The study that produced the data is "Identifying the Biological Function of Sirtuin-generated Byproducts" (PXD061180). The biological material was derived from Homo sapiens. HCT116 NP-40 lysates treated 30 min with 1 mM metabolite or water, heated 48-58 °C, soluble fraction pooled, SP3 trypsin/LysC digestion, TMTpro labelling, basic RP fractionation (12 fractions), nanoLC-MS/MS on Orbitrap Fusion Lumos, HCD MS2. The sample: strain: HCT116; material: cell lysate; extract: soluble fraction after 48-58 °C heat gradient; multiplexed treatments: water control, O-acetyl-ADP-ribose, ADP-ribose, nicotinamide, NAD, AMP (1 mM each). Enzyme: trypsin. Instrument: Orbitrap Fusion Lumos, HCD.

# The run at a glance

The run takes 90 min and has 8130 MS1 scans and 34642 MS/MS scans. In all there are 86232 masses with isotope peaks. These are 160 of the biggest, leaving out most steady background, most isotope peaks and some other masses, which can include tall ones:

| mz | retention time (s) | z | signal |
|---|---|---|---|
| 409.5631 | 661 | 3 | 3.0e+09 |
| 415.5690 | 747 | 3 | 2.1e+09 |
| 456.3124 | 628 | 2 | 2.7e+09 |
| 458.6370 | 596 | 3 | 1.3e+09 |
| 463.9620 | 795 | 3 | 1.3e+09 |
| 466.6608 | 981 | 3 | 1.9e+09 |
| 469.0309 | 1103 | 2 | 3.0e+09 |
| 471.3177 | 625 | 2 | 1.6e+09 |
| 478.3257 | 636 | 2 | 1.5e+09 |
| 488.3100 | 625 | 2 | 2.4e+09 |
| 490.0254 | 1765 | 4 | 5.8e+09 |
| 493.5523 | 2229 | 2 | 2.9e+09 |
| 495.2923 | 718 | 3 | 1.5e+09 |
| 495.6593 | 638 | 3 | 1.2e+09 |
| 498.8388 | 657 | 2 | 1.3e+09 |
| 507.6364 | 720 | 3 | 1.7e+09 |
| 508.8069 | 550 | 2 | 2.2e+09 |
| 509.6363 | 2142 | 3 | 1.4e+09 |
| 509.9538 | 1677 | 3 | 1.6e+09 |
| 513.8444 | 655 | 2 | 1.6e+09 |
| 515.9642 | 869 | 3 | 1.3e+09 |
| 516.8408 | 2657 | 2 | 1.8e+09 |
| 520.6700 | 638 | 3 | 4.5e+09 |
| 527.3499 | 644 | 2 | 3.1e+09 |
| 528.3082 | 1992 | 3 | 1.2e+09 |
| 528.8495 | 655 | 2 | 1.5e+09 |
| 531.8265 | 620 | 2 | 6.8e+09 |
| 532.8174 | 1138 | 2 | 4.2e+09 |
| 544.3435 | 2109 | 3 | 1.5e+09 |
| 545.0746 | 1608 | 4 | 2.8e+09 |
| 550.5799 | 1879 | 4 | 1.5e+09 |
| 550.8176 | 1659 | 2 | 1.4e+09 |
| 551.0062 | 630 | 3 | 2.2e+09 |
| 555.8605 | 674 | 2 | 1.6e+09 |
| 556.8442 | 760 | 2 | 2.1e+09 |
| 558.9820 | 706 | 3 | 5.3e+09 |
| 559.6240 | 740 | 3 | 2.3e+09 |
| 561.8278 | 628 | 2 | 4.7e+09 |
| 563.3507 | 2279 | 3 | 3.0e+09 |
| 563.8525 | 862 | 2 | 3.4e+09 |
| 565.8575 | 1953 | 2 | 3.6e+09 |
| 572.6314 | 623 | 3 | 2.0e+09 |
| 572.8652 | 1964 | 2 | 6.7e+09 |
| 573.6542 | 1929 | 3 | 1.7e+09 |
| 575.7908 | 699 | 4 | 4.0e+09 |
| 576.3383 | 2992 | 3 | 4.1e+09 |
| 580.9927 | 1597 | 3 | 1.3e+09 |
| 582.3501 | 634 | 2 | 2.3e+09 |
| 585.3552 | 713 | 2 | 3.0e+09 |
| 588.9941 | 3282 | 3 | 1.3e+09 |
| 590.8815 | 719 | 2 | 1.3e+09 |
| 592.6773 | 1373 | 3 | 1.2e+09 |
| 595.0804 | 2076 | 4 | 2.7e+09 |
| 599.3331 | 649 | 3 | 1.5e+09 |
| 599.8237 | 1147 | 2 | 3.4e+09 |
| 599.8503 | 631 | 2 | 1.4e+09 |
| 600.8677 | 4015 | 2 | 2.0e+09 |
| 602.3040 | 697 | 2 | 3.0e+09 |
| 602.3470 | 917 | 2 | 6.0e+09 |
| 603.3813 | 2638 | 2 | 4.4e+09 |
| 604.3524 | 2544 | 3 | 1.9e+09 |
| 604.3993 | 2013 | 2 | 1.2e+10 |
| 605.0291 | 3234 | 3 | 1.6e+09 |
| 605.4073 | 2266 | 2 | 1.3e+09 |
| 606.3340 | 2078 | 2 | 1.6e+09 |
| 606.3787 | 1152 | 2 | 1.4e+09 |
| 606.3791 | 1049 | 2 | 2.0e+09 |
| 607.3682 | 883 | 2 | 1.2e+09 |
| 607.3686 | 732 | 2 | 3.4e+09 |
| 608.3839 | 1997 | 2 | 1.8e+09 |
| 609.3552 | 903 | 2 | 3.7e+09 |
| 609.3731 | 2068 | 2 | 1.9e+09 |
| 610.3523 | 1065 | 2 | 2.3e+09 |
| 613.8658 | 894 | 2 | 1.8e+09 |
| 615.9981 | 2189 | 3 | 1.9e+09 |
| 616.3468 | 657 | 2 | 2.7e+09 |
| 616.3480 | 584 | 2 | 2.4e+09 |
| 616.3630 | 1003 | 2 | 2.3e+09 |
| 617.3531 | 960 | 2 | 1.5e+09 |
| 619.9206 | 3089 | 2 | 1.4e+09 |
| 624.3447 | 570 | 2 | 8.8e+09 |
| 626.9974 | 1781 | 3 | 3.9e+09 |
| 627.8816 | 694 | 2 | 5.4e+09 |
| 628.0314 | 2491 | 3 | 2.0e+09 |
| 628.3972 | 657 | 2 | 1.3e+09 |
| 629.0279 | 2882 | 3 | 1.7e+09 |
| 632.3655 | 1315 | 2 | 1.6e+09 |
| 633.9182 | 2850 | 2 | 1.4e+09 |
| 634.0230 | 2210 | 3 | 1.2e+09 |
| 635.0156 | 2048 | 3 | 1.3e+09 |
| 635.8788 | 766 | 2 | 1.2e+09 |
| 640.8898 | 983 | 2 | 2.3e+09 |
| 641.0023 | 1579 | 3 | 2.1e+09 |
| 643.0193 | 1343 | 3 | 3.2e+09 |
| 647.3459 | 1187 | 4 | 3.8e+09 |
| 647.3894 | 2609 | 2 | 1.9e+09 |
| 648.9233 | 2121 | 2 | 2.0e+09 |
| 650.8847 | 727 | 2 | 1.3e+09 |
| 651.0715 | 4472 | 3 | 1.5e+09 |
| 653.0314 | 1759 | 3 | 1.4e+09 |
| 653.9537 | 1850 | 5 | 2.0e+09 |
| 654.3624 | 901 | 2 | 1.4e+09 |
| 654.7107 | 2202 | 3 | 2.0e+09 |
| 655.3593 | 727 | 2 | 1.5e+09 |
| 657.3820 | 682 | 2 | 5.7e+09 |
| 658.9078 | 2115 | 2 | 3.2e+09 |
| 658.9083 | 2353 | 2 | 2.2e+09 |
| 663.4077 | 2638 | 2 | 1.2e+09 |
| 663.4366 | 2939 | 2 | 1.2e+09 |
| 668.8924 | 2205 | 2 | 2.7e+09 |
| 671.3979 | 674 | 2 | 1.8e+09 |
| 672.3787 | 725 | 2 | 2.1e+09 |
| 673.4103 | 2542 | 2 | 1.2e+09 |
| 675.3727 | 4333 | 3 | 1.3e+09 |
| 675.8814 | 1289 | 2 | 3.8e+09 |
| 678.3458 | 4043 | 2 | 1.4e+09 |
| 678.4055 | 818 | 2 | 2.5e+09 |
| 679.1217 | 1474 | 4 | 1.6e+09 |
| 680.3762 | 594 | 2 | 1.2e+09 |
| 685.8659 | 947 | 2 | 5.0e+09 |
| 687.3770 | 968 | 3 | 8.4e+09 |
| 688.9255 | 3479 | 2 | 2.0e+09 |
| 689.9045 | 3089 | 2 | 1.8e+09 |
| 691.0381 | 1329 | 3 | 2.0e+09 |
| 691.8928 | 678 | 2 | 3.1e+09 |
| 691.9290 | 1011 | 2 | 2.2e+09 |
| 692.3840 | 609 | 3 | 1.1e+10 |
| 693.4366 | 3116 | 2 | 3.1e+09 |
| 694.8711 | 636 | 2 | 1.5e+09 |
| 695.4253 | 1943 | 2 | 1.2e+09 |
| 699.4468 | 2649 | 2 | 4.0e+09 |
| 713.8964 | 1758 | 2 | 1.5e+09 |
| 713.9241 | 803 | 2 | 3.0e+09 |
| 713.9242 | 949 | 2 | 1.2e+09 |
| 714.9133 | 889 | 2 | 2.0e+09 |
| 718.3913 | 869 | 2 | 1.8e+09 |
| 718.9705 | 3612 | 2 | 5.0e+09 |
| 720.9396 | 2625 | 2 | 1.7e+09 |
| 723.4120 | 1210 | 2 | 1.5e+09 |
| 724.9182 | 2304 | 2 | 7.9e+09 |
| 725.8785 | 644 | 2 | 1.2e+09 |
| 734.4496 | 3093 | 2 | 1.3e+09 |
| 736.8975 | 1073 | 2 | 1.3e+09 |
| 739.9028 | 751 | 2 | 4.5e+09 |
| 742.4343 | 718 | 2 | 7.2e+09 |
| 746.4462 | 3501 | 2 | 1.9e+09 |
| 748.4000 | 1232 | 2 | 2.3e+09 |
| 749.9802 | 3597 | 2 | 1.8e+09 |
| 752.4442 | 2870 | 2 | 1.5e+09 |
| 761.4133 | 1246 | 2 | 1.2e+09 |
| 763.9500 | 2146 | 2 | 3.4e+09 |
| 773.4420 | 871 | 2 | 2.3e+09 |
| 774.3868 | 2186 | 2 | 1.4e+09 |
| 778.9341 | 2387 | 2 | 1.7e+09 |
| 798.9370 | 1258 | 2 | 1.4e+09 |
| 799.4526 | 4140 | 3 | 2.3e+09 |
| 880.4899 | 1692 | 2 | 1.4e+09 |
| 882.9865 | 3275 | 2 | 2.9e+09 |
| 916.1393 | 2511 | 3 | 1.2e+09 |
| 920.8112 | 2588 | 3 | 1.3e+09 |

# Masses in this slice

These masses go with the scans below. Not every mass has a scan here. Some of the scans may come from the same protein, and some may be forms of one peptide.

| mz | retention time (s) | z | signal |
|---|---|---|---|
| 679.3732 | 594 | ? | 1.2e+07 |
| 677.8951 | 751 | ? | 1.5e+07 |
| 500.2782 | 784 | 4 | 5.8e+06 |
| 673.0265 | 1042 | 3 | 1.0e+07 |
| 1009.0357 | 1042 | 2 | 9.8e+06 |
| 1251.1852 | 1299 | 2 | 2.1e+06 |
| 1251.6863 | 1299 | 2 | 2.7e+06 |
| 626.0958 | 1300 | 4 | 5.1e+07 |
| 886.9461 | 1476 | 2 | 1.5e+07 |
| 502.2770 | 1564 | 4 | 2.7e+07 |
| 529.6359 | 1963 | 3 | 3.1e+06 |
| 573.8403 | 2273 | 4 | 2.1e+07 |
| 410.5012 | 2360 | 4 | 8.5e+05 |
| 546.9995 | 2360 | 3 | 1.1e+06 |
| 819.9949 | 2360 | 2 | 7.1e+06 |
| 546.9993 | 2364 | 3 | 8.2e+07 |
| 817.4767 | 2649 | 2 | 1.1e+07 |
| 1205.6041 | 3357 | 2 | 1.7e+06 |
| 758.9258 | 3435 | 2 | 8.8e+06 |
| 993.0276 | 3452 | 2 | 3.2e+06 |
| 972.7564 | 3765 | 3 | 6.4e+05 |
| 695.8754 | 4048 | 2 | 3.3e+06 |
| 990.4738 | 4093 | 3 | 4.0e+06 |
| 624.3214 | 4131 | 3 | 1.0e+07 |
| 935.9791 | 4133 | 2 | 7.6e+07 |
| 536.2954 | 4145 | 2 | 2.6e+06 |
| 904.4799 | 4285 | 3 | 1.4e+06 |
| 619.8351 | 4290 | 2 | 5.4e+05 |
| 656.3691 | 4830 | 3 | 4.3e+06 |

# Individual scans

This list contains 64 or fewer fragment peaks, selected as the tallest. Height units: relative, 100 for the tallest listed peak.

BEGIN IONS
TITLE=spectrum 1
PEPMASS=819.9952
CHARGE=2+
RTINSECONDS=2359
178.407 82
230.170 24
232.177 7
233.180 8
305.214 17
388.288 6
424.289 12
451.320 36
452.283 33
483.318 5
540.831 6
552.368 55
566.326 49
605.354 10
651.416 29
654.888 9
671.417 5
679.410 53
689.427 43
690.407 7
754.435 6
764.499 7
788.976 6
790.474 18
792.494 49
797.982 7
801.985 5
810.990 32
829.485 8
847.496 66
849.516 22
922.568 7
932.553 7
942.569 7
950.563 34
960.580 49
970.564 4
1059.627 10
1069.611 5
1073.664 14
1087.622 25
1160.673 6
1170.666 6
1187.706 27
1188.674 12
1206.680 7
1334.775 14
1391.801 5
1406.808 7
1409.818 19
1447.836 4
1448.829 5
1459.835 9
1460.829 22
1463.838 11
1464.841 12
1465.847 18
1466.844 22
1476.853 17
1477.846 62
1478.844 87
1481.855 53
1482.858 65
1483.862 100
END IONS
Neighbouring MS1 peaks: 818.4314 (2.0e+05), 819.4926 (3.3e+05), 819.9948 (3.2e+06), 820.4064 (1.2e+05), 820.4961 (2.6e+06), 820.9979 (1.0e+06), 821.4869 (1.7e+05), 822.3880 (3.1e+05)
Putative IDs:
- [+304.2071]-FNILGTHTK[+304.2071] (very high)
Source protein: Signal transducer and activator of transcription 1-alpha/beta (STAT1, P42224)
Peak annotations: 305.214: tag ion, 424.289: a_1, 451.320: y_1, 452.283: b_1, 552.368: y_2, 566.326: b_2, 651.416: a_3, 671.417: y_3-18, 679.410: b_3, 689.427: y_3, 764.499: a_4, 790.474: y_4, 792.494: b_4, 810.990: p-18^2, 829.485: y_5-18, 847.496: y_5, 849.516: b_5, 922.568: a_6, 932.553: b_6-18, 942.569: y_6-18, 950.563: b_6, 960.580: y_6, 1059.627: a_7, 1069.611: b_7-18, 1073.664: y_7, 1087.622: b_7, 1160.673: a_8, 1170.666: b_8-18, 1187.706: y_8, 1188.674: b_8

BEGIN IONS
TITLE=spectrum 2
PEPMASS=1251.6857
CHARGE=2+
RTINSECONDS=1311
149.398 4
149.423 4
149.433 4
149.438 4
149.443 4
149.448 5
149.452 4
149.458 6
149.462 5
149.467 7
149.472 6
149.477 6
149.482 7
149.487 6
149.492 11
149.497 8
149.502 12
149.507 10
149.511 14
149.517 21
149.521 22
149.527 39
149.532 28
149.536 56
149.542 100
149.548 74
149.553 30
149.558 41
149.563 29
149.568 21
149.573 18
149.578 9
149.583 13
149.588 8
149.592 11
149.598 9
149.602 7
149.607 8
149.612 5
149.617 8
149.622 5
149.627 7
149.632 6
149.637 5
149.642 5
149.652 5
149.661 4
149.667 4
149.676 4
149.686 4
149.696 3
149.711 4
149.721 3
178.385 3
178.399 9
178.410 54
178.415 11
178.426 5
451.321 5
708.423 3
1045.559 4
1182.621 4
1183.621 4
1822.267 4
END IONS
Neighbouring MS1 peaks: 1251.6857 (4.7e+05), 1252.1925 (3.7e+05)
Putative IDs:
- [+304.2071]-LEQNQQHLQELQQEK[+304.2071] isolated at M+1 (very low)
Source protein: Lys-63-specific deubiquitinase BRCC36 (BRCC3, P46736), if the peptide is right
Peak annotations: 451.321: y_1, 708.423: y_3, 1045.559: b_6, 1182.621: b_7, 1183.621: b_7 isotope

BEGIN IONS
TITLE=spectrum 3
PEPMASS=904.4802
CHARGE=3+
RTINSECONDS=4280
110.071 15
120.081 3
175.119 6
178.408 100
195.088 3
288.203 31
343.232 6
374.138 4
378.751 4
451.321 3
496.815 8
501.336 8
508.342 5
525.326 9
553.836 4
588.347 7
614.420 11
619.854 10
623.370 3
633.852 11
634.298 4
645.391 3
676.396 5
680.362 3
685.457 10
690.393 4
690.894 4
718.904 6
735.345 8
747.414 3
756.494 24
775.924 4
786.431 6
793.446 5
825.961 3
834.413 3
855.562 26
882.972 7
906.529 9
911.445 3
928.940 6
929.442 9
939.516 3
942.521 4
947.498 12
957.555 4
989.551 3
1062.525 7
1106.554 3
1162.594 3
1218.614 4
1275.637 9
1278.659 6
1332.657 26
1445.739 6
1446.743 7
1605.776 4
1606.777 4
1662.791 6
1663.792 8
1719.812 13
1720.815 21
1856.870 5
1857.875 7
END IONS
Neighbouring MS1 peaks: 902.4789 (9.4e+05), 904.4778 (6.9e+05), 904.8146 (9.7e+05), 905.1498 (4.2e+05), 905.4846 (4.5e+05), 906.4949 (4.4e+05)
Putative IDs:
- [+304.2071]-PVIAAVHGGC[+57.0215]IGGGVDLVTAC[+57.0215]DIR (very high)
Source protein: Delta(3,5)-Delta(2,4)-dienoyl-CoA isomerase, mitochondrial (ECH1, Q13011)
Peak annotations: 110.071: imm H, 175.119: y_1, 195.088: int(HG), 288.203: y_2, 496.815: b_7^2, 501.336: b_2, 525.326: b_8^2, 553.836: b_9^2, 614.420: b_3, 633.852: b_10^2, 634.298: y_5, 685.457: b_4, 690.393: b_11^2, 690.894: b_11^2 isotope, 718.904: b_12^2, 735.345: y_6, 747.414: b_13^2, 756.494: b_5, 775.924: b_14^2, 834.413: y_7, 855.562: b_6, 882.972: b_16^2, 928.940: y_18^2, 929.442: y_18^2 isotope, 939.516: b_17^2, 947.498: y_8, 1062.525: y_9, 1218.614: y_11, 1275.637: y_12, 1332.657: y_13, 1445.739: y_14, 1446.743: y_14 isotope, 1605.776: y_15, 1606.777: y_15 isotope, 1662.791: y_16, 1663.792: y_16 isotope, 1719.812: y_17, 1720.815: y_17 isotope, 1856.870: y_18, 1857.875: y_18 isotope

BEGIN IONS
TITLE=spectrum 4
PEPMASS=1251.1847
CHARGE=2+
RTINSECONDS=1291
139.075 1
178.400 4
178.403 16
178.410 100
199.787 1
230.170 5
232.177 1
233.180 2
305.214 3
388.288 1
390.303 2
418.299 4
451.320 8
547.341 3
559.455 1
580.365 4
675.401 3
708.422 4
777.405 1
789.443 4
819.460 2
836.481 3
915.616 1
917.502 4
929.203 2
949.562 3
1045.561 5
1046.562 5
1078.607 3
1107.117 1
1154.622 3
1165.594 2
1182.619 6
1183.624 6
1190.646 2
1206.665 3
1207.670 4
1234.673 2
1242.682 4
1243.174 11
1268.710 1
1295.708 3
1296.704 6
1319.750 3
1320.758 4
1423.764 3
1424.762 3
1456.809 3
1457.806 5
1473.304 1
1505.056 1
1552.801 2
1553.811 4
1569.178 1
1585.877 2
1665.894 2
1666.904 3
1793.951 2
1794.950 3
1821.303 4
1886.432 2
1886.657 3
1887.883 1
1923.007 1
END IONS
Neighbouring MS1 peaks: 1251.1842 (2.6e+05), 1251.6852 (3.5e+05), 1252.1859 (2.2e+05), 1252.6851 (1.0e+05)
Putative IDs:
- [+304.2071]-LEQNQQHLQELQQEK[+304.2071] (very high)
Source protein: Lys-63-specific deubiquitinase BRCC36 (BRCC3, P46736)
Peak annotations: 305.214: tag ion, 390.303: a_1, 418.299: b_1, 451.320: y_1, 547.341: b_2, 580.365: y_2, 675.401: b_3, 708.422: y_3, 789.443: b_4, 819.460: y_4-17, 836.481: y_4, 917.502: b_5, 949.562: y_5, 1045.561: b_6, 1046.562: b_6 isotope, 1078.607: y_6, 1154.622: a_7, 1165.594: b_7-17, 1182.619: b_7, 1183.624: b_7 isotope, 1206.665: y_7, 1207.670: y_7 isotope, 1242.682: p-17^2, 1295.708: b_8, 1319.750: y_8, 1320.758: y_8 isotope, 1423.764: b_9, 1424.762: b_9 isotope, 1456.809: y_9, 1457.806: y_9 isotope, 1552.801: b_10, 1553.811: b_10 isotope, 1665.894: b_11, 1666.904: b_11 isotope, 1793.951: b_12, 1794.950: b_12 isotope

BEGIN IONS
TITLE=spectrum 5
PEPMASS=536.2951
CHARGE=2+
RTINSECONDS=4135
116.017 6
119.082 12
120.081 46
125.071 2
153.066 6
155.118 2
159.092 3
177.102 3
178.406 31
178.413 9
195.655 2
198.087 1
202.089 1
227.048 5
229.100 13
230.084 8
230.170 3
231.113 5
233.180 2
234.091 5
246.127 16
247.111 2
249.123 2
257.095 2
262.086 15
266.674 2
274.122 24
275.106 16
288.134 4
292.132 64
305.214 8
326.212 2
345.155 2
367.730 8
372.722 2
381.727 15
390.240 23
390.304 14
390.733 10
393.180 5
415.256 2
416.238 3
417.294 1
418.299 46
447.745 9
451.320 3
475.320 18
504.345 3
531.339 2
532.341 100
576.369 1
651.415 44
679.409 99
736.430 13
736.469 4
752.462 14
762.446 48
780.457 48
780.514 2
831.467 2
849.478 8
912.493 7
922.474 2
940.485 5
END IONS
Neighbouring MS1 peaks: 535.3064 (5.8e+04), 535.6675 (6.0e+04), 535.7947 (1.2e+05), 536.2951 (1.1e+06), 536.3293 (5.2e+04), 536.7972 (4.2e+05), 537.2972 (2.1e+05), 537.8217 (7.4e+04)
Putative IDs:
- [+304.2071]-IGGFTC[+57.0215]L (very high)
Source protein: Neurogenic locus notch homolog protein 2 (NOTCH2, Q04721)
Peak annotations: 120.081: imm F, 231.113: int(FT-18), 234.091: int(TC[+57.0215]-28), 249.123: int(FT), 262.086: int(TC[+57.0215]), 274.122: y_2-18, 292.132: y_2, 305.214: tag ion, 390.304: a_1, 393.180: y_3, 418.299: b_1, 475.320: b_2, 504.345: a_3, 532.341: b_3, 651.415: a_4, 679.409: b_4, 752.462: a_5, 762.446: b_5-18, 780.457: b_5, 912.493: a_6, 922.474: b_6-18, 940.485: b_6

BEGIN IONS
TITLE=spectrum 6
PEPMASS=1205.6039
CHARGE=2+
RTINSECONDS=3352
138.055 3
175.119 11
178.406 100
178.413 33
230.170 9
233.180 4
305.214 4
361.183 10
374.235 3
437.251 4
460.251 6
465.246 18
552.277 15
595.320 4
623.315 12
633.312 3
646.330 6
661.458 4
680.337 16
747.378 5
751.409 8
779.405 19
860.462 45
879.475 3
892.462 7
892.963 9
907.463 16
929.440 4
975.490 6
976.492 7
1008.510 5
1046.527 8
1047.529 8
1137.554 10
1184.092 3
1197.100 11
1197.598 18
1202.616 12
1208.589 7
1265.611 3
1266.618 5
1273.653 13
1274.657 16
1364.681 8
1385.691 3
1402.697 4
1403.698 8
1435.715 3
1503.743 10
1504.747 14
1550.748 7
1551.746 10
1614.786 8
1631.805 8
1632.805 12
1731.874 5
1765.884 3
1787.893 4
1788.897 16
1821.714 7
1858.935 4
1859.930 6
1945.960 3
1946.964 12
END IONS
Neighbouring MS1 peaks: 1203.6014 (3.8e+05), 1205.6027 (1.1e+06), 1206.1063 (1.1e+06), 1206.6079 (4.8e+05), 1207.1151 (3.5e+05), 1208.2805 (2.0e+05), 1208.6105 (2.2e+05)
Putative IDs:
- [+304.2071]-C[+57.0215]SAGVQTEAGVADLTWVGER (very high)
Source protein: Methylosome protein WDR77 (WDR77, Q9BQA1)
Peak annotations: 175.119: y_1, 305.214: tag ion, 361.183: y_3, 437.251: a_1, 460.251: y_4, 465.246: b_1, 552.277: b_2, 595.320: a_3, 623.315: b_3, 646.330: y_5, 680.337: b_4, 747.378: y_6, 751.409: a_5, 779.405: b_5, 860.462: y_7, 907.463: b_6, 975.490: y_8, 976.492: y_8 isotope, 1008.510: b_7, 1046.527: y_9, 1047.529: y_9 isotope, 1137.554: b_8, 1197.100: p-17^2, 1197.598: p-17^2 isotope, 1202.616: y_11, 1208.589: b_9, 1265.611: b_10, 1266.618: b_10 isotope, 1273.653: y_12, 1274.657: y_12 isotope, 1364.681: b_11, 1402.697: y_13, 1435.715: b_12, 1503.743: y_14, 1504.747: y_14 isotope, 1550.748: b_13, 1551.746: b_13 isotope, 1614.786: y_15-17, 1631.805: y_15, 1632.805: y_15 isotope, 1787.893: y_17, 1858.935: y_18, 1859.930: y_18 isotope, 1945.960: y_19

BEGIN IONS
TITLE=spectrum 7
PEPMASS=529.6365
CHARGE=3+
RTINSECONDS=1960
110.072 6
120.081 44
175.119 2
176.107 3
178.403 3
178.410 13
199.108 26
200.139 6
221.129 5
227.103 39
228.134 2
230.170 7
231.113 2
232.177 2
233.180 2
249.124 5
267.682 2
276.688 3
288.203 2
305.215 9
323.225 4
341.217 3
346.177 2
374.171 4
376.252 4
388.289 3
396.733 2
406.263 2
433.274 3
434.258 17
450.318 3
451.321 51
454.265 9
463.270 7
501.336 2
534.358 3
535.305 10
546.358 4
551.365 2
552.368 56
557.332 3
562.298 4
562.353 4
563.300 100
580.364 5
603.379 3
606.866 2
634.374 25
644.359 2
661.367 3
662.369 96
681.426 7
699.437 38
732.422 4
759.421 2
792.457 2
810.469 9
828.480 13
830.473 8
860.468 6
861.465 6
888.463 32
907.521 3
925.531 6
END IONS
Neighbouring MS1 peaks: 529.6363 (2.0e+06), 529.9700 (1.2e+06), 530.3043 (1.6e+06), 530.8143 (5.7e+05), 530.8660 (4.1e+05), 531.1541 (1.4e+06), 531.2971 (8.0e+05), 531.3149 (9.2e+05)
Putative IDs:
- [+304.2071]-EEVPEFTK[+304.2071] (very high)
Source protein: NADPH--cytochrome P450 reductase (POR, P16435)
Peak annotations: 120.081: imm F, 199.108: int(PE-28), 221.129: int(FT-28), 227.103: int(PE), 231.113: int(FT-18), 249.124: int(FT), 267.682: y_2-18^2, 276.688: y_2^2, 305.215: tag ion, 341.217: y_3-18^2, 374.171: int(PEF), 406.263: a_1, 434.258: b_1, 451.321: y_1, 454.265: y_5-18^2, 463.270: y_5^2, 534.358: y_2-18, 535.305: a_2, 552.368: y_2, 563.300: b_2, 634.374: a_3, 644.359: b_3-18, 662.369: b_3, 681.426: y_3-18, 699.437: y_3, 759.421: b_4, 810.469: y_4-18, 828.480: y_4, 860.468: a_5, 888.463: b_5, 907.521: y_5-18, 925.531: y_5
Probable second peptide in the scan: [+304.2071]-AGLGEEFEK[+304.2071]/3 at m/z 529.97, with 433.274: b_2, 546.358: b_3, 580.364: y_2, 603.379: b_4, 732.422: b_5, 861.465: b_6

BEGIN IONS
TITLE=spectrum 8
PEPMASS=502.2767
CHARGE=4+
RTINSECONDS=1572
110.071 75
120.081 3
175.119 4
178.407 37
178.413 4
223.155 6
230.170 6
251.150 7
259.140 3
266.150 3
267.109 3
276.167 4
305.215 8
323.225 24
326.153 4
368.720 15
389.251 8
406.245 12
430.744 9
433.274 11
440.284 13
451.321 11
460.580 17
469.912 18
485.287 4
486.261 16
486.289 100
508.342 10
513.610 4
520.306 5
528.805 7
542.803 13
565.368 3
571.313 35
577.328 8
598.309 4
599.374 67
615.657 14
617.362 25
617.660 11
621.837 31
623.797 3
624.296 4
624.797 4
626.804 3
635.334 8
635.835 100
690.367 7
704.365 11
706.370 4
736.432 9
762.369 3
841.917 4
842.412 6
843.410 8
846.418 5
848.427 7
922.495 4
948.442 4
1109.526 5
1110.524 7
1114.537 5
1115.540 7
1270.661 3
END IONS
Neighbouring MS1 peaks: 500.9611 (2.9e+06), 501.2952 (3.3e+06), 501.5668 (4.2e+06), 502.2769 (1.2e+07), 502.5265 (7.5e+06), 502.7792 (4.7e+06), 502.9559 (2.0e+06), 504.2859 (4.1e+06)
Putative IDs: unassigned

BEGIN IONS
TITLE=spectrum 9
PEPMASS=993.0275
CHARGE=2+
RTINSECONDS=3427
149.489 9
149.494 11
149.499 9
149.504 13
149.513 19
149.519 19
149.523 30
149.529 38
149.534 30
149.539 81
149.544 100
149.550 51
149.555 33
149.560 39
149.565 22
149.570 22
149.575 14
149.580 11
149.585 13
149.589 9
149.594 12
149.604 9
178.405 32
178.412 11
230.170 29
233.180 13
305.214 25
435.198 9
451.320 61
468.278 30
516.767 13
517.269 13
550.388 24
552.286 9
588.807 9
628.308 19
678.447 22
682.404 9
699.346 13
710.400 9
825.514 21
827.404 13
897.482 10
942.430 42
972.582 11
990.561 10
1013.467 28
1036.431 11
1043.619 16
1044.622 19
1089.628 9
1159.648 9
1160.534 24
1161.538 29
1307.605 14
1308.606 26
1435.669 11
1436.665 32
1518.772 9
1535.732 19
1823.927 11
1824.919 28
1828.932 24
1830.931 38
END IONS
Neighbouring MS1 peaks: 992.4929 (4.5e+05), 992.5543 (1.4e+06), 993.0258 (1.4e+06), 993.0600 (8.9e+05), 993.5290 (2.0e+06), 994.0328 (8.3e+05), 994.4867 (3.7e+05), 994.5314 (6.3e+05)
Putative IDs:
- [+304.2071]-YC[+57.0215]AQDAFFQVK[+304.2071] (very high)
Source protein: Delta(3,5)-Delta(2,4)-dienoyl-CoA isomerase, mitochondrial (ECH1, Q13011)
Peak annotations: 305.214: tag ion, 451.320: y_1, 468.278: b_1, 550.388: y_2, 628.308: b_2, 678.447: y_3, 699.346: b_3, 825.514: y_4, 827.404: b_4, 942.430: b_5, 972.582: y_5, 1013.467: b_6, 1043.619: y_6, 1044.622: y_6 isotope, 1160.534: b_7, 1161.538: b_7 isotope, 1307.605: b_8, 1435.669: b_9

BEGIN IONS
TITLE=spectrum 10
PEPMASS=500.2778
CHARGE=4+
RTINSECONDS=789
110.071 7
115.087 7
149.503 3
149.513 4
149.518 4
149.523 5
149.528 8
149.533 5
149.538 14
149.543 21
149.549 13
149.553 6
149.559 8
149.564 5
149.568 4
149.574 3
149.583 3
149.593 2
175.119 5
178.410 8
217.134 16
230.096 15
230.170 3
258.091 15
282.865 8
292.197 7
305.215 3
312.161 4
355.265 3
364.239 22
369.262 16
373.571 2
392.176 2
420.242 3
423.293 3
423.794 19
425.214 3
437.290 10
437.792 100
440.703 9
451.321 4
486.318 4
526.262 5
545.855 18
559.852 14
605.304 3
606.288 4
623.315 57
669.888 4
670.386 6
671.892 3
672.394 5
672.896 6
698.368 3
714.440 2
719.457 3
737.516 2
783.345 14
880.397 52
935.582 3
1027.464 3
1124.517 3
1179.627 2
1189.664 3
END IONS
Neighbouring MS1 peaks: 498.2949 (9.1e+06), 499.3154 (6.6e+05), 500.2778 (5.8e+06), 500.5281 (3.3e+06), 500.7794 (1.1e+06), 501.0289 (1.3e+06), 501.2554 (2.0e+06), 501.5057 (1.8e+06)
Putative IDs:
- [+304.2071]-K[+304.2071]HPFPC[+57.0215]PTSYR (very high)
Source protein: NADPH--cytochrome P450 reductase (POR, P16435)
Peak annotations: 110.071: imm H, 175.119: y_1, 230.096: int(PC[+57.0215]-28), 258.091: int(PC[+57.0215]), 292.197: b_2^3, 305.215: tag ion, 312.161: y_5^2, 369.262: b_1^2, 373.571: b_4^3, 392.176: y_6^2, 425.214: y_3, 437.792: b_2^2, 440.703: y_7^2, 486.318: b_3^2, 526.262: y_4, 559.852: b_4^2, 605.304: y_5-18, 606.288: y_5-17, 623.315: y_5, 737.516: b_1, 783.345: y_6, 880.397: y_7, 1027.464: y_8, 1124.517: y_9

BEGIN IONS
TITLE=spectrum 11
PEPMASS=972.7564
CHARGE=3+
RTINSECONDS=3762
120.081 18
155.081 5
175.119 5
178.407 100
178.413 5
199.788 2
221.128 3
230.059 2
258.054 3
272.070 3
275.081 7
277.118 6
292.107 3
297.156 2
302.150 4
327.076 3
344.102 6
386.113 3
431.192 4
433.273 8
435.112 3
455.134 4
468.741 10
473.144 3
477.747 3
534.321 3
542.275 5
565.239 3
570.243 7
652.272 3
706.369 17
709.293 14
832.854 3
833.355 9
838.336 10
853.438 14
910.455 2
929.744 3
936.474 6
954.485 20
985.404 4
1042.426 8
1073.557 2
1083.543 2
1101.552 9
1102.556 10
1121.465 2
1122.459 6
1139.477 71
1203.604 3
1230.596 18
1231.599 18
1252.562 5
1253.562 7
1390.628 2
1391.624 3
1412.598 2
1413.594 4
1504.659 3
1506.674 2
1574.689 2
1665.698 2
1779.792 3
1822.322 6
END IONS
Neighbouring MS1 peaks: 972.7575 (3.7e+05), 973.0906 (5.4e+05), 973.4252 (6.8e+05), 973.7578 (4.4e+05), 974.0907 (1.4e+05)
Putative IDs:
- [+304.2071]-QTGDFTFEC[+57.0215]NC[+57.0215]LPGFEGSTC[+57.0215]ER (very high)
Source protein: Neurogenic locus notch homolog protein 2 (NOTCH2, Q04721)
Peak annotations: 120.081: imm F, 155.081: int(PG), 175.119: y_1, 275.081: int(C[+57.0215]N), 277.118: int(FE), 302.150: int(PGF), 431.192: int(PGFE), 433.273: b_1, 435.112: int(C[+57.0215]NC[+57.0215]), 534.321: b_2, 565.239: y_4, 570.243: y_10^2, 652.272: y_5, 706.369: b_4, 709.293: y_6, 838.336: y_7, 853.438: b_5, 936.474: b_6-18, 954.485: b_6, 985.404: y_8, 1042.426: y_9, 1073.557: a_7, 1083.543: b_7-18, 1101.552: b_7, 1102.556: b_7 isotope, 1121.465: y_10-18, 1122.459: y_10-17, 1139.477: y_10, 1230.596: b_8, 1231.599: b_8 isotope, 1252.562: y_11, 1253.562: y_11 isotope, 1390.628: b_9, 1391.624: b_9 isotope, 1412.598: y_12, 1504.659: b_10

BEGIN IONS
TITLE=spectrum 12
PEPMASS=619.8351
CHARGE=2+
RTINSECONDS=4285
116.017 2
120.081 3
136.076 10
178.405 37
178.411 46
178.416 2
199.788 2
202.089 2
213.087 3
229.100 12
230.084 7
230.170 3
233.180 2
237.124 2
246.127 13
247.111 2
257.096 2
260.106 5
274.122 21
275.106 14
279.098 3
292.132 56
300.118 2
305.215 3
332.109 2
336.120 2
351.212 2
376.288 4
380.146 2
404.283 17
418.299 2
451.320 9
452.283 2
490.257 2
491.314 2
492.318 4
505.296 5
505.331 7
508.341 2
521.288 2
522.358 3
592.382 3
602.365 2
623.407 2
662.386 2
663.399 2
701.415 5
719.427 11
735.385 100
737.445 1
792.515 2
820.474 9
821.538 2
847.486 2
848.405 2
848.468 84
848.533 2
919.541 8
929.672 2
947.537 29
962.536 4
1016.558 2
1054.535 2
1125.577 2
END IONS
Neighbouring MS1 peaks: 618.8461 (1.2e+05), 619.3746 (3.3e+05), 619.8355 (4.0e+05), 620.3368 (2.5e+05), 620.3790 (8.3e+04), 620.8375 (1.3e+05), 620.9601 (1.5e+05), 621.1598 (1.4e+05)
Putative IDs:
- [+304.2071]-VTDDLVC[+57.0215]L (high)
Source protein: Signal recognition particle 9 kDa protein (SRP9, P49458)
Peak annotations: 260.106: int(VC[+57.0215]), 274.122: y_2-18, 292.132: y_2, 305.215: tag ion, 332.109: int(TDD), 376.288: a_1, 404.283: b_1, 505.331: b_2, 735.385: b_4, 820.474: a_5, 848.468: b_5, 919.541: a_6, 947.537: b_6

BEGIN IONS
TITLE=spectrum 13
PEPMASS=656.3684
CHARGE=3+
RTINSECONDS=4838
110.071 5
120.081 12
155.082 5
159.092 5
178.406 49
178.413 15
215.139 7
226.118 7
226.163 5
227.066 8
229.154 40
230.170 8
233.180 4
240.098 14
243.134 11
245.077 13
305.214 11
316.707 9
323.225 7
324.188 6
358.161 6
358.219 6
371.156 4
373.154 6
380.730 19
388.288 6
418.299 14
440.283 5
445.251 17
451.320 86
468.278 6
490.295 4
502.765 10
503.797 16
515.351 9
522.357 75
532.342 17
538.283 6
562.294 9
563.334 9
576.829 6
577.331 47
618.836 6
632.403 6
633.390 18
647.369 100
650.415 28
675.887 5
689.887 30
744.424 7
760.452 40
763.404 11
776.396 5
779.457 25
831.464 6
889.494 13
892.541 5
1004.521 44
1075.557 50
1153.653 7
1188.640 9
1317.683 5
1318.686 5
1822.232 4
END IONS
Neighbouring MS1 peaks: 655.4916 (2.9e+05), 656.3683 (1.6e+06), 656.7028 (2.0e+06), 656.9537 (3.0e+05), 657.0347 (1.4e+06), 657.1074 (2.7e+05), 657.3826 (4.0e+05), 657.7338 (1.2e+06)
Putative IDs: no peptide assigned

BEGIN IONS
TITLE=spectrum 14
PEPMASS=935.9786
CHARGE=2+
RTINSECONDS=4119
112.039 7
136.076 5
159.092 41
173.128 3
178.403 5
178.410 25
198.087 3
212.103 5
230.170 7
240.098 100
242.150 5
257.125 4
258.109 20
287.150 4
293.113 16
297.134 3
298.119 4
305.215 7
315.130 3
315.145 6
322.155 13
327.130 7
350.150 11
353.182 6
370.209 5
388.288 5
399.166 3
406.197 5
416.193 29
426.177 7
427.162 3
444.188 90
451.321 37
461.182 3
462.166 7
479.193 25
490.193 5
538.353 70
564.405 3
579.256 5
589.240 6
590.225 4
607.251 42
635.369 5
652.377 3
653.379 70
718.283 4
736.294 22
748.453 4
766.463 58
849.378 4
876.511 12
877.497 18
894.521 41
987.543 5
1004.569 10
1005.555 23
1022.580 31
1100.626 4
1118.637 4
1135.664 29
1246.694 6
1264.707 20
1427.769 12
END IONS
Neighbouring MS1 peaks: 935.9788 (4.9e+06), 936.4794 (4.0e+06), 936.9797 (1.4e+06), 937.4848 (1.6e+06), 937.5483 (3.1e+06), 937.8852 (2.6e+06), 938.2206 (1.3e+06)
Putative IDs:
- [+42.0106]-SQWYELQQLDSK[+304.2071] (very high)
Source protein: Signal transducer and activator of transcription 1-alpha/beta (STAT1, P42224)
Peak annotations: 136.076: imm Y, 159.092: imm W, 240.098: b_2-18, 242.150: int(LQ), 257.125: int(QQ), 258.109: b_2, 287.150: int(QW-28), 293.113: int(YE), 305.215: tag ion, 315.145: int(QW), 322.155: int(WY-28), 350.150: int(WY), 370.209: int(LQQ), 406.197: int(YEL), 416.193: a_3, 426.177: b_3-18, 427.162: b_3-17, 444.188: b_3, 451.321: y_1, 461.182: int(WYE-18), 479.193: int(WYE), 538.353: y_2, 579.256: a_4, 589.240: b_4-18, 590.225: b_4-17, 607.251: b_4, 635.369: y_3-18, 653.379: y_3, 718.283: b_5-18, 736.294: b_5, 748.453: y_4-18, 766.463: y_4, 849.378: b_6, 876.511: y_5-18, 877.497: y_5-17, 894.521: y_5, 1004.569: y_6-18, 1005.555: y_6-17, 1022.580: y_6, 1118.637: y_7-17, 1135.664: y_7, 1246.694: y_8-18, 1264.707: y_8, 1427.769: y_9

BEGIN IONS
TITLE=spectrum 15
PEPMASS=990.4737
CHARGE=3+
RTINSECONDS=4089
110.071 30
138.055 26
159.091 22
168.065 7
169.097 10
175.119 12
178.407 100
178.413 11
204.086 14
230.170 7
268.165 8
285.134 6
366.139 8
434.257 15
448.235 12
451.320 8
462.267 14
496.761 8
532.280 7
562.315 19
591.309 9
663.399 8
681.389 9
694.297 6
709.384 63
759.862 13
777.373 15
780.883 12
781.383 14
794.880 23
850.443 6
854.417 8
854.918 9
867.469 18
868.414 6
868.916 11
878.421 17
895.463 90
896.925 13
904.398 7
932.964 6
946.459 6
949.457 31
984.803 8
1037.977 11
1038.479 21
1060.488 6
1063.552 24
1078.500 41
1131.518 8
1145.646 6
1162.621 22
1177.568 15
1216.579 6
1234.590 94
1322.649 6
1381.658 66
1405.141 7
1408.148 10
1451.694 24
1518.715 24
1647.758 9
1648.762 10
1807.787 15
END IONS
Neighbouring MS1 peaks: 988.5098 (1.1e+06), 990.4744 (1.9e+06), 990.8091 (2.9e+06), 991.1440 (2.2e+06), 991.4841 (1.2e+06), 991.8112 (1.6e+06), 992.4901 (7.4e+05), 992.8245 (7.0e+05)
Putative IDs:
- [+304.2071]-EQFWPAVC[+57.0215]EHFGVEATGEESSIR (very high)
Source protein: NADPH--cytochrome P450 reductase (POR, P16435)
Peak annotations: 110.071: imm H, 159.091: imm W, 169.097: int(PA), 175.119: y_1, 268.165: int(PAV), 285.134: int(HF), 434.257: b_1, 462.267: y_4, 562.315: b_2, 591.309: y_5, 681.389: a_3, 694.297: int(PAVC[+57.0215]EH), 709.384: b_3, 759.862: y_14^2, 777.373: y_7, 794.880: b_10^2, 867.469: a_4, 868.414: b_11^2, 868.916: b_11^2 isotope, 878.421: y_8, 895.463: b_4, 896.925: b_12^2, 904.398: y_16^2, 946.459: b_13^2, 949.457: y_9, 984.803: p-17^3, 1037.977: y_19^2, 1038.479: y_19^2 isotope, 1060.488: y_10-18, 1063.552: b_6, 1078.500: y_10, 1162.621: b_7, 1177.568: y_11, 1216.579: y_12-18, 1234.590: y_12, 1322.649: b_8, 1381.658: y_13, 1451.694: b_9, 1518.715: y_14, 1647.758: y_15, 1648.762: y_15 isotope, 1807.787: y_16

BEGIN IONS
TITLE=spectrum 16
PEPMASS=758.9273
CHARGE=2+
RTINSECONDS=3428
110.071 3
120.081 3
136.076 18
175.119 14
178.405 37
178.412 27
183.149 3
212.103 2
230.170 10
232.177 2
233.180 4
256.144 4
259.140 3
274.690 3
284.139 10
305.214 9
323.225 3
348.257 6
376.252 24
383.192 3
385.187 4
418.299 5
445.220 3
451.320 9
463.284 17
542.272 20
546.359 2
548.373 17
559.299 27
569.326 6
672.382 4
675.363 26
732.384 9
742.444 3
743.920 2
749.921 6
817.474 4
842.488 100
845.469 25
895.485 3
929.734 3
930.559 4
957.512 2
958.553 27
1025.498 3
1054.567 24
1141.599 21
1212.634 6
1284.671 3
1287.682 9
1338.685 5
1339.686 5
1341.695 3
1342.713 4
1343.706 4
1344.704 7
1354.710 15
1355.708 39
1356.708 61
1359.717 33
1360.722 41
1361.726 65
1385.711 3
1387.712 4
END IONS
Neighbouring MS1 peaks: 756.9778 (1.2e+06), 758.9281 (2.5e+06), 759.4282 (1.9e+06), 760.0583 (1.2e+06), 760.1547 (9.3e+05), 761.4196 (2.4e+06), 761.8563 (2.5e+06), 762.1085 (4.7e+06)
Putative IDs:
- [+304.2071]-ASPDGLIPWTR (very high)
Source protein: Signal transducer and activator of transcription 1-alpha/beta (STAT1, P42224)
Peak annotations: 175.119: y_1, 256.144: int(PW-28), 259.140: y_2-17, 284.139: int(PW), 305.214: tag ion, 348.257: a_1, 376.252: b_1, 383.192: int(PDGL), 385.187: int(PWT), 445.220: y_3-17, 463.284: b_2, 542.272: y_4-17, 559.299: y_4, 672.382: y_5, 675.363: b_4, 732.384: b_5, 749.921: p-18^2, 817.474: a_6, 842.488: y_7, 845.469: b_6, 930.559: a_7, 957.512: y_8, 958.553: b_7, 1054.567: y_9, 1141.599: y_10

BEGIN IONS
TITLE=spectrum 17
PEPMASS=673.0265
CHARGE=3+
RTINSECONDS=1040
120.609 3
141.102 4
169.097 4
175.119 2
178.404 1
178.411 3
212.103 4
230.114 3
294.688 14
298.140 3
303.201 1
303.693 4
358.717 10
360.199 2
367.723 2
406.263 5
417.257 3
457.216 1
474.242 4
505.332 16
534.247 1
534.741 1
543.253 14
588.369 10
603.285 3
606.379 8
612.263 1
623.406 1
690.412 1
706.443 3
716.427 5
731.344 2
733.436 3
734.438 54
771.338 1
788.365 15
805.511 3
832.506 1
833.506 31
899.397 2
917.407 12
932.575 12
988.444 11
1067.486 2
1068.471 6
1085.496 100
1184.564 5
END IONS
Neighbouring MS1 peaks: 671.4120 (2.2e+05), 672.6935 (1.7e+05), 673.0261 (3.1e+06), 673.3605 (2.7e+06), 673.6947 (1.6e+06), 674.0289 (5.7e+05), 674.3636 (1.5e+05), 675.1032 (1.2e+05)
Putative IDs:
- [+304.2071]-TVTQVVPAEGQENGQR (very high)
Source protein: Apoptotic chromatin condensation inducer in the nucleus (ACIN1, Q9UKV3)
Peak annotations: 141.102: int(PA-28), 169.097: int(PA), 175.119: y_1, 212.103: int(TQ-18), 230.114: int(TQ), 298.140: int(PAE), 360.199: y_3, 406.263: b_1, 457.216: y_4-17, 474.242: y_4, 505.332: b_2, 534.247: y_10-18^2, 534.741: y_10-17^2, 543.253: y_10^2, 588.369: b_3-18, 603.285: y_5, 606.379: b_3, 612.263: int(PAEGQE), 706.443: a_4, 716.427: b_4-18, 731.344: y_6, 734.438: b_4, 771.338: y_7-17, 788.365: y_7, 805.511: a_5, 833.506: b_5, 899.397: y_8-18, 917.407: y_8, 932.575: b_6, 988.444: y_9, 1067.486: y_10-18, 1068.471: y_10-17, 1085.496: y_10, 1184.564: y_11

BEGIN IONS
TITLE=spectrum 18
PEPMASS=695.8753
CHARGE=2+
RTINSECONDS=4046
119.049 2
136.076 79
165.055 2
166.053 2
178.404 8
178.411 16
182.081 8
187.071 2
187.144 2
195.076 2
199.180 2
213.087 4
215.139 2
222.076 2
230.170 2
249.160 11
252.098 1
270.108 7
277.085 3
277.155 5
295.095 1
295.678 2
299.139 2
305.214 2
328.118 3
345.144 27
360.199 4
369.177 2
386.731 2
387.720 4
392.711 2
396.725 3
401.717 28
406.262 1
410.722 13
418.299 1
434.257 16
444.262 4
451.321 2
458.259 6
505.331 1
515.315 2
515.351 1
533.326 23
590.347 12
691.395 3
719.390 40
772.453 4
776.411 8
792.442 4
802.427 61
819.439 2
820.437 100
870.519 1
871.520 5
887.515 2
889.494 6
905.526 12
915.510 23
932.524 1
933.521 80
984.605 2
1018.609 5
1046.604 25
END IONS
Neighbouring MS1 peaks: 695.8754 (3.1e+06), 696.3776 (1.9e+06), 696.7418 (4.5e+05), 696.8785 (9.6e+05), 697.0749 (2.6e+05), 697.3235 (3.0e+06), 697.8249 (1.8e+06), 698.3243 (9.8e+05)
Putative IDs:
- [+304.2071]-EVGETLLYY (very high)
Source protein: NADPH--cytochrome P450 reductase (POR, P16435)
Peak annotations: 136.076: imm Y, 182.081: y_1, 187.071: int(GE), 187.144: int(TL-28), 215.139: int(TL), 249.160: int(LY-28), 277.155: int(LY), 305.214: tag ion, 345.144: y_2, 406.262: a_1, 434.257: b_1, 505.331: a_2, 515.315: b_2-18, 533.326: b_2, 590.347: b_3, 691.395: a_4, 719.390: b_4, 792.442: a_5, 802.427: b_5-18, 820.437: b_5, 905.526: a_6, 915.510: b_6-18, 933.521: b_6, 1018.609: a_7, 1046.604: b_7

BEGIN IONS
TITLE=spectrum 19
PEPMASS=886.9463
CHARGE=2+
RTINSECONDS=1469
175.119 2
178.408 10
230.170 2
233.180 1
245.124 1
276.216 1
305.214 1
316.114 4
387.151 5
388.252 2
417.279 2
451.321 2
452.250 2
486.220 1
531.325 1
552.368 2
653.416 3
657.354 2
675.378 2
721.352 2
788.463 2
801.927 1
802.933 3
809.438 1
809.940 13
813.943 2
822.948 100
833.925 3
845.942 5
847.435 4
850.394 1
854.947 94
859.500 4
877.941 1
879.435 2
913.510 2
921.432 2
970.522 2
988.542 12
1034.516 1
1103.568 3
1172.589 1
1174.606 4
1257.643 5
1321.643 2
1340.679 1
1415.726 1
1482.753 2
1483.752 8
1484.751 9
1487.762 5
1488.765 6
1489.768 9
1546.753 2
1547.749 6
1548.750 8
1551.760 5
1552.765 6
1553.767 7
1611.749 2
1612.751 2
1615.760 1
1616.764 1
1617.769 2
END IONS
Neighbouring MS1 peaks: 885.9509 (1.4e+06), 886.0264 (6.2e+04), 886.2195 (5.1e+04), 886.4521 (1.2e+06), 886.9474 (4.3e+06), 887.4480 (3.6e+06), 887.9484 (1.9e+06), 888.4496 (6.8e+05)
Putative IDs:
- [+304.2071]-M[+15.9949]M[+15.9949]ADEALGSGLVSR (high)
Source protein: Delta(3,5)-Delta(2,4)-dienoyl-CoA isomerase, mitochondrial (ECH1, Q13011)
Peak annotations: 175.119: y_1, 245.124: y_2-17, 305.214: tag ion, 452.250: b_1, 531.325: y_5, 675.378: y_7, 721.352: b_4-64, 788.463: y_8, 850.394: b_5-64, 854.947: p-64^2, 859.500: y_9, 877.941: p-18^2, 921.432: b_6-64, 988.542: y_10, 1034.516: b_7-64, 1103.568: y_11, 1174.606: y_12, 1257.643: y_13-64, 1321.643: y_13

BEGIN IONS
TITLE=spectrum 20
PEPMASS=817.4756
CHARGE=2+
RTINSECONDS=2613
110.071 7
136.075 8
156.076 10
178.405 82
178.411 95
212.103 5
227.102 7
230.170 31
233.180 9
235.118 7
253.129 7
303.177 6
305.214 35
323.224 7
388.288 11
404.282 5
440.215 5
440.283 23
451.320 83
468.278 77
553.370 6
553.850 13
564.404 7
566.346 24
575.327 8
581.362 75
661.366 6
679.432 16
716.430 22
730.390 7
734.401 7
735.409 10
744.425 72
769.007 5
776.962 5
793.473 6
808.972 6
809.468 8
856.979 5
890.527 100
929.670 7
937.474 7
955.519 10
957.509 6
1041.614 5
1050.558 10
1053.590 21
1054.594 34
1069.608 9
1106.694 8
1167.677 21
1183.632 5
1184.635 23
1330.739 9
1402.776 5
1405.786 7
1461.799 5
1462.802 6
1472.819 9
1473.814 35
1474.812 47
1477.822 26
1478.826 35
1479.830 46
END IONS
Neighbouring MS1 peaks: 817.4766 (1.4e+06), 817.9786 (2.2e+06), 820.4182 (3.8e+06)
Putative IDs:
- [+304.2071]-YLYPNIDK[+304.2071] (very high)
Source protein: Signal transducer and activator of transcription 1-alpha/beta (STAT1, P42224)
Peak annotations: 136.075: imm Y, 212.103: int(PN), 305.214: tag ion, 440.215: int(PNID), 440.283: a_1, 451.320: y_1, 468.278: b_1, 553.370: a_2, 566.346: y_2, 575.327: y_7-17^2, 581.362: b_2, 679.432: y_3, 716.430: a_3, 744.425: b_3, 793.473: y_4, 890.527: y_5, 955.519: b_5, 1053.590: y_6, 1183.632: b_7

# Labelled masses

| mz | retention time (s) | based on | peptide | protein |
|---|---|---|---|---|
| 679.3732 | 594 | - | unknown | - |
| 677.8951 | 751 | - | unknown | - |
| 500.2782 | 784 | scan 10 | [+304.2071]-K[+304.2071]HPFPC[+57.0215]PTSYR | POR |
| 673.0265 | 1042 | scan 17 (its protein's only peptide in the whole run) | [+304.2071]-TVTQVVPAEGQENGQR | ACIN1 (rests on one peptide) |
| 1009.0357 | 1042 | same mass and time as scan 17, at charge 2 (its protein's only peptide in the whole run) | [+304.2071]-TVTQVVPAEGQENGQR | ACIN1 (rests on one peptide) |
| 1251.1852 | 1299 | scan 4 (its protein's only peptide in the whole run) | [+304.2071]-LEQNQQHLQELQQEK[+304.2071] | BRCC3 (rests on one peptide) |
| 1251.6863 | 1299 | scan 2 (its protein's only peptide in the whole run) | [+304.2071]-LEQNQQHLQELQQEK[+304.2071] isolated at M+1 (only a guess) | BRCC3, if the peptide is right (rests on one peptide) |
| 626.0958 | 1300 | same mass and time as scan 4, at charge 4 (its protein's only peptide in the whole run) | [+304.2071]-LEQNQQHLQELQQEK[+304.2071] | BRCC3 (rests on one peptide) |
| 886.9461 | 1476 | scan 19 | [+304.2071]-M[+15.9949]M[+15.9949]ADEALGSGLVSR | ECH1 |
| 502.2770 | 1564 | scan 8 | unknown | - |
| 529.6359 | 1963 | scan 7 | [+304.2071]-EEVPEFTK[+304.2071] | POR |
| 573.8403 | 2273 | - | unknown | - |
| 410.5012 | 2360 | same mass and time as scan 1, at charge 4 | [+304.2071]-FNILGTHTK[+304.2071] | STAT1 |
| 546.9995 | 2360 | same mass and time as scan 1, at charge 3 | [+304.2071]-FNILGTHTK[+304.2071] | STAT1 |
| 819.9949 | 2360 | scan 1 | [+304.2071]-FNILGTHTK[+304.2071] | STAT1 |
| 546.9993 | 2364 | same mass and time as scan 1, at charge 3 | [+304.2071]-FNILGTHTK[+304.2071] | STAT1 |
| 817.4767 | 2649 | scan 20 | [+304.2071]-YLYPNIDK[+304.2071] | STAT1 |
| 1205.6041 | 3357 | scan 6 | [+304.2071]-C[+57.0215]SAGVQTEAGVADLTWVGER | WDR77 |
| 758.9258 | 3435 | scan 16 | [+304.2071]-ASPDGLIPWTR | STAT1 |
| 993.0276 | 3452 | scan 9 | [+304.2071]-YC[+57.0215]AQDAFFQVK[+304.2071] | ECH1 |
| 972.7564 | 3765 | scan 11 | [+304.2071]-QTGDFTFEC[+57.0215]NC[+57.0215]LPGFEGSTC[+57.0215]ER | NOTCH2 |
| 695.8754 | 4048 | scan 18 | [+304.2071]-EVGETLLYY | POR |
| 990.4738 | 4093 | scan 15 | [+304.2071]-EQFWPAVC[+57.0215]EHFGVEATGEESSIR | POR |
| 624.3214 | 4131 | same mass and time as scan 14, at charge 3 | [+42.0106]-SQWYELQQLDSK[+304.2071] | STAT1 |
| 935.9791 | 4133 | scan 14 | [+42.0106]-SQWYELQQLDSK[+304.2071] | STAT1 |
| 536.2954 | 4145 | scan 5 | [+304.2071]-IGGFTC[+57.0215]L | NOTCH2 |
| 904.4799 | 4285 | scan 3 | [+304.2071]-PVIAAVHGGC[+57.0215]IGGGVDLVTAC[+57.0215]DIR | ECH1 |
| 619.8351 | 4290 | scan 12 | [+304.2071]-VTDDLVC[+57.0215]L | SRP9 |
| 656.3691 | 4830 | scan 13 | unknown | - |

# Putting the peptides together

- Scans 1, 14, 16 and 20: 4 peptides of Signal transducer and activator of transcription 1-alpha/beta (STAT1, P42224). These scans cover residues 2-13, 380-388, 531-541 and 666-673 of its 750 residues.
- Scans 3, 9 and 19: 3 peptides of Delta(3,5)-Delta(2,4)-dienoyl-CoA isomerase, mitochondrial (ECH1, Q13011). These scans cover residues 162-196 and 232-245 of its 328 residues.
- Scans 5 and 11: 2 peptides of Neurogenic locus notch homolog protein 2 (NOTCH2, Q04721). These scans cover residues 238-259 and 475-481 of its 2471 residues.
- Scans 7, 10, 15 and 18: 4 peptides of NADPH--cytochrome P450 reductase (POR, P16435). These scans cover residues 49-56, 221-243, 358-368 and 556-564 of its 677 residues.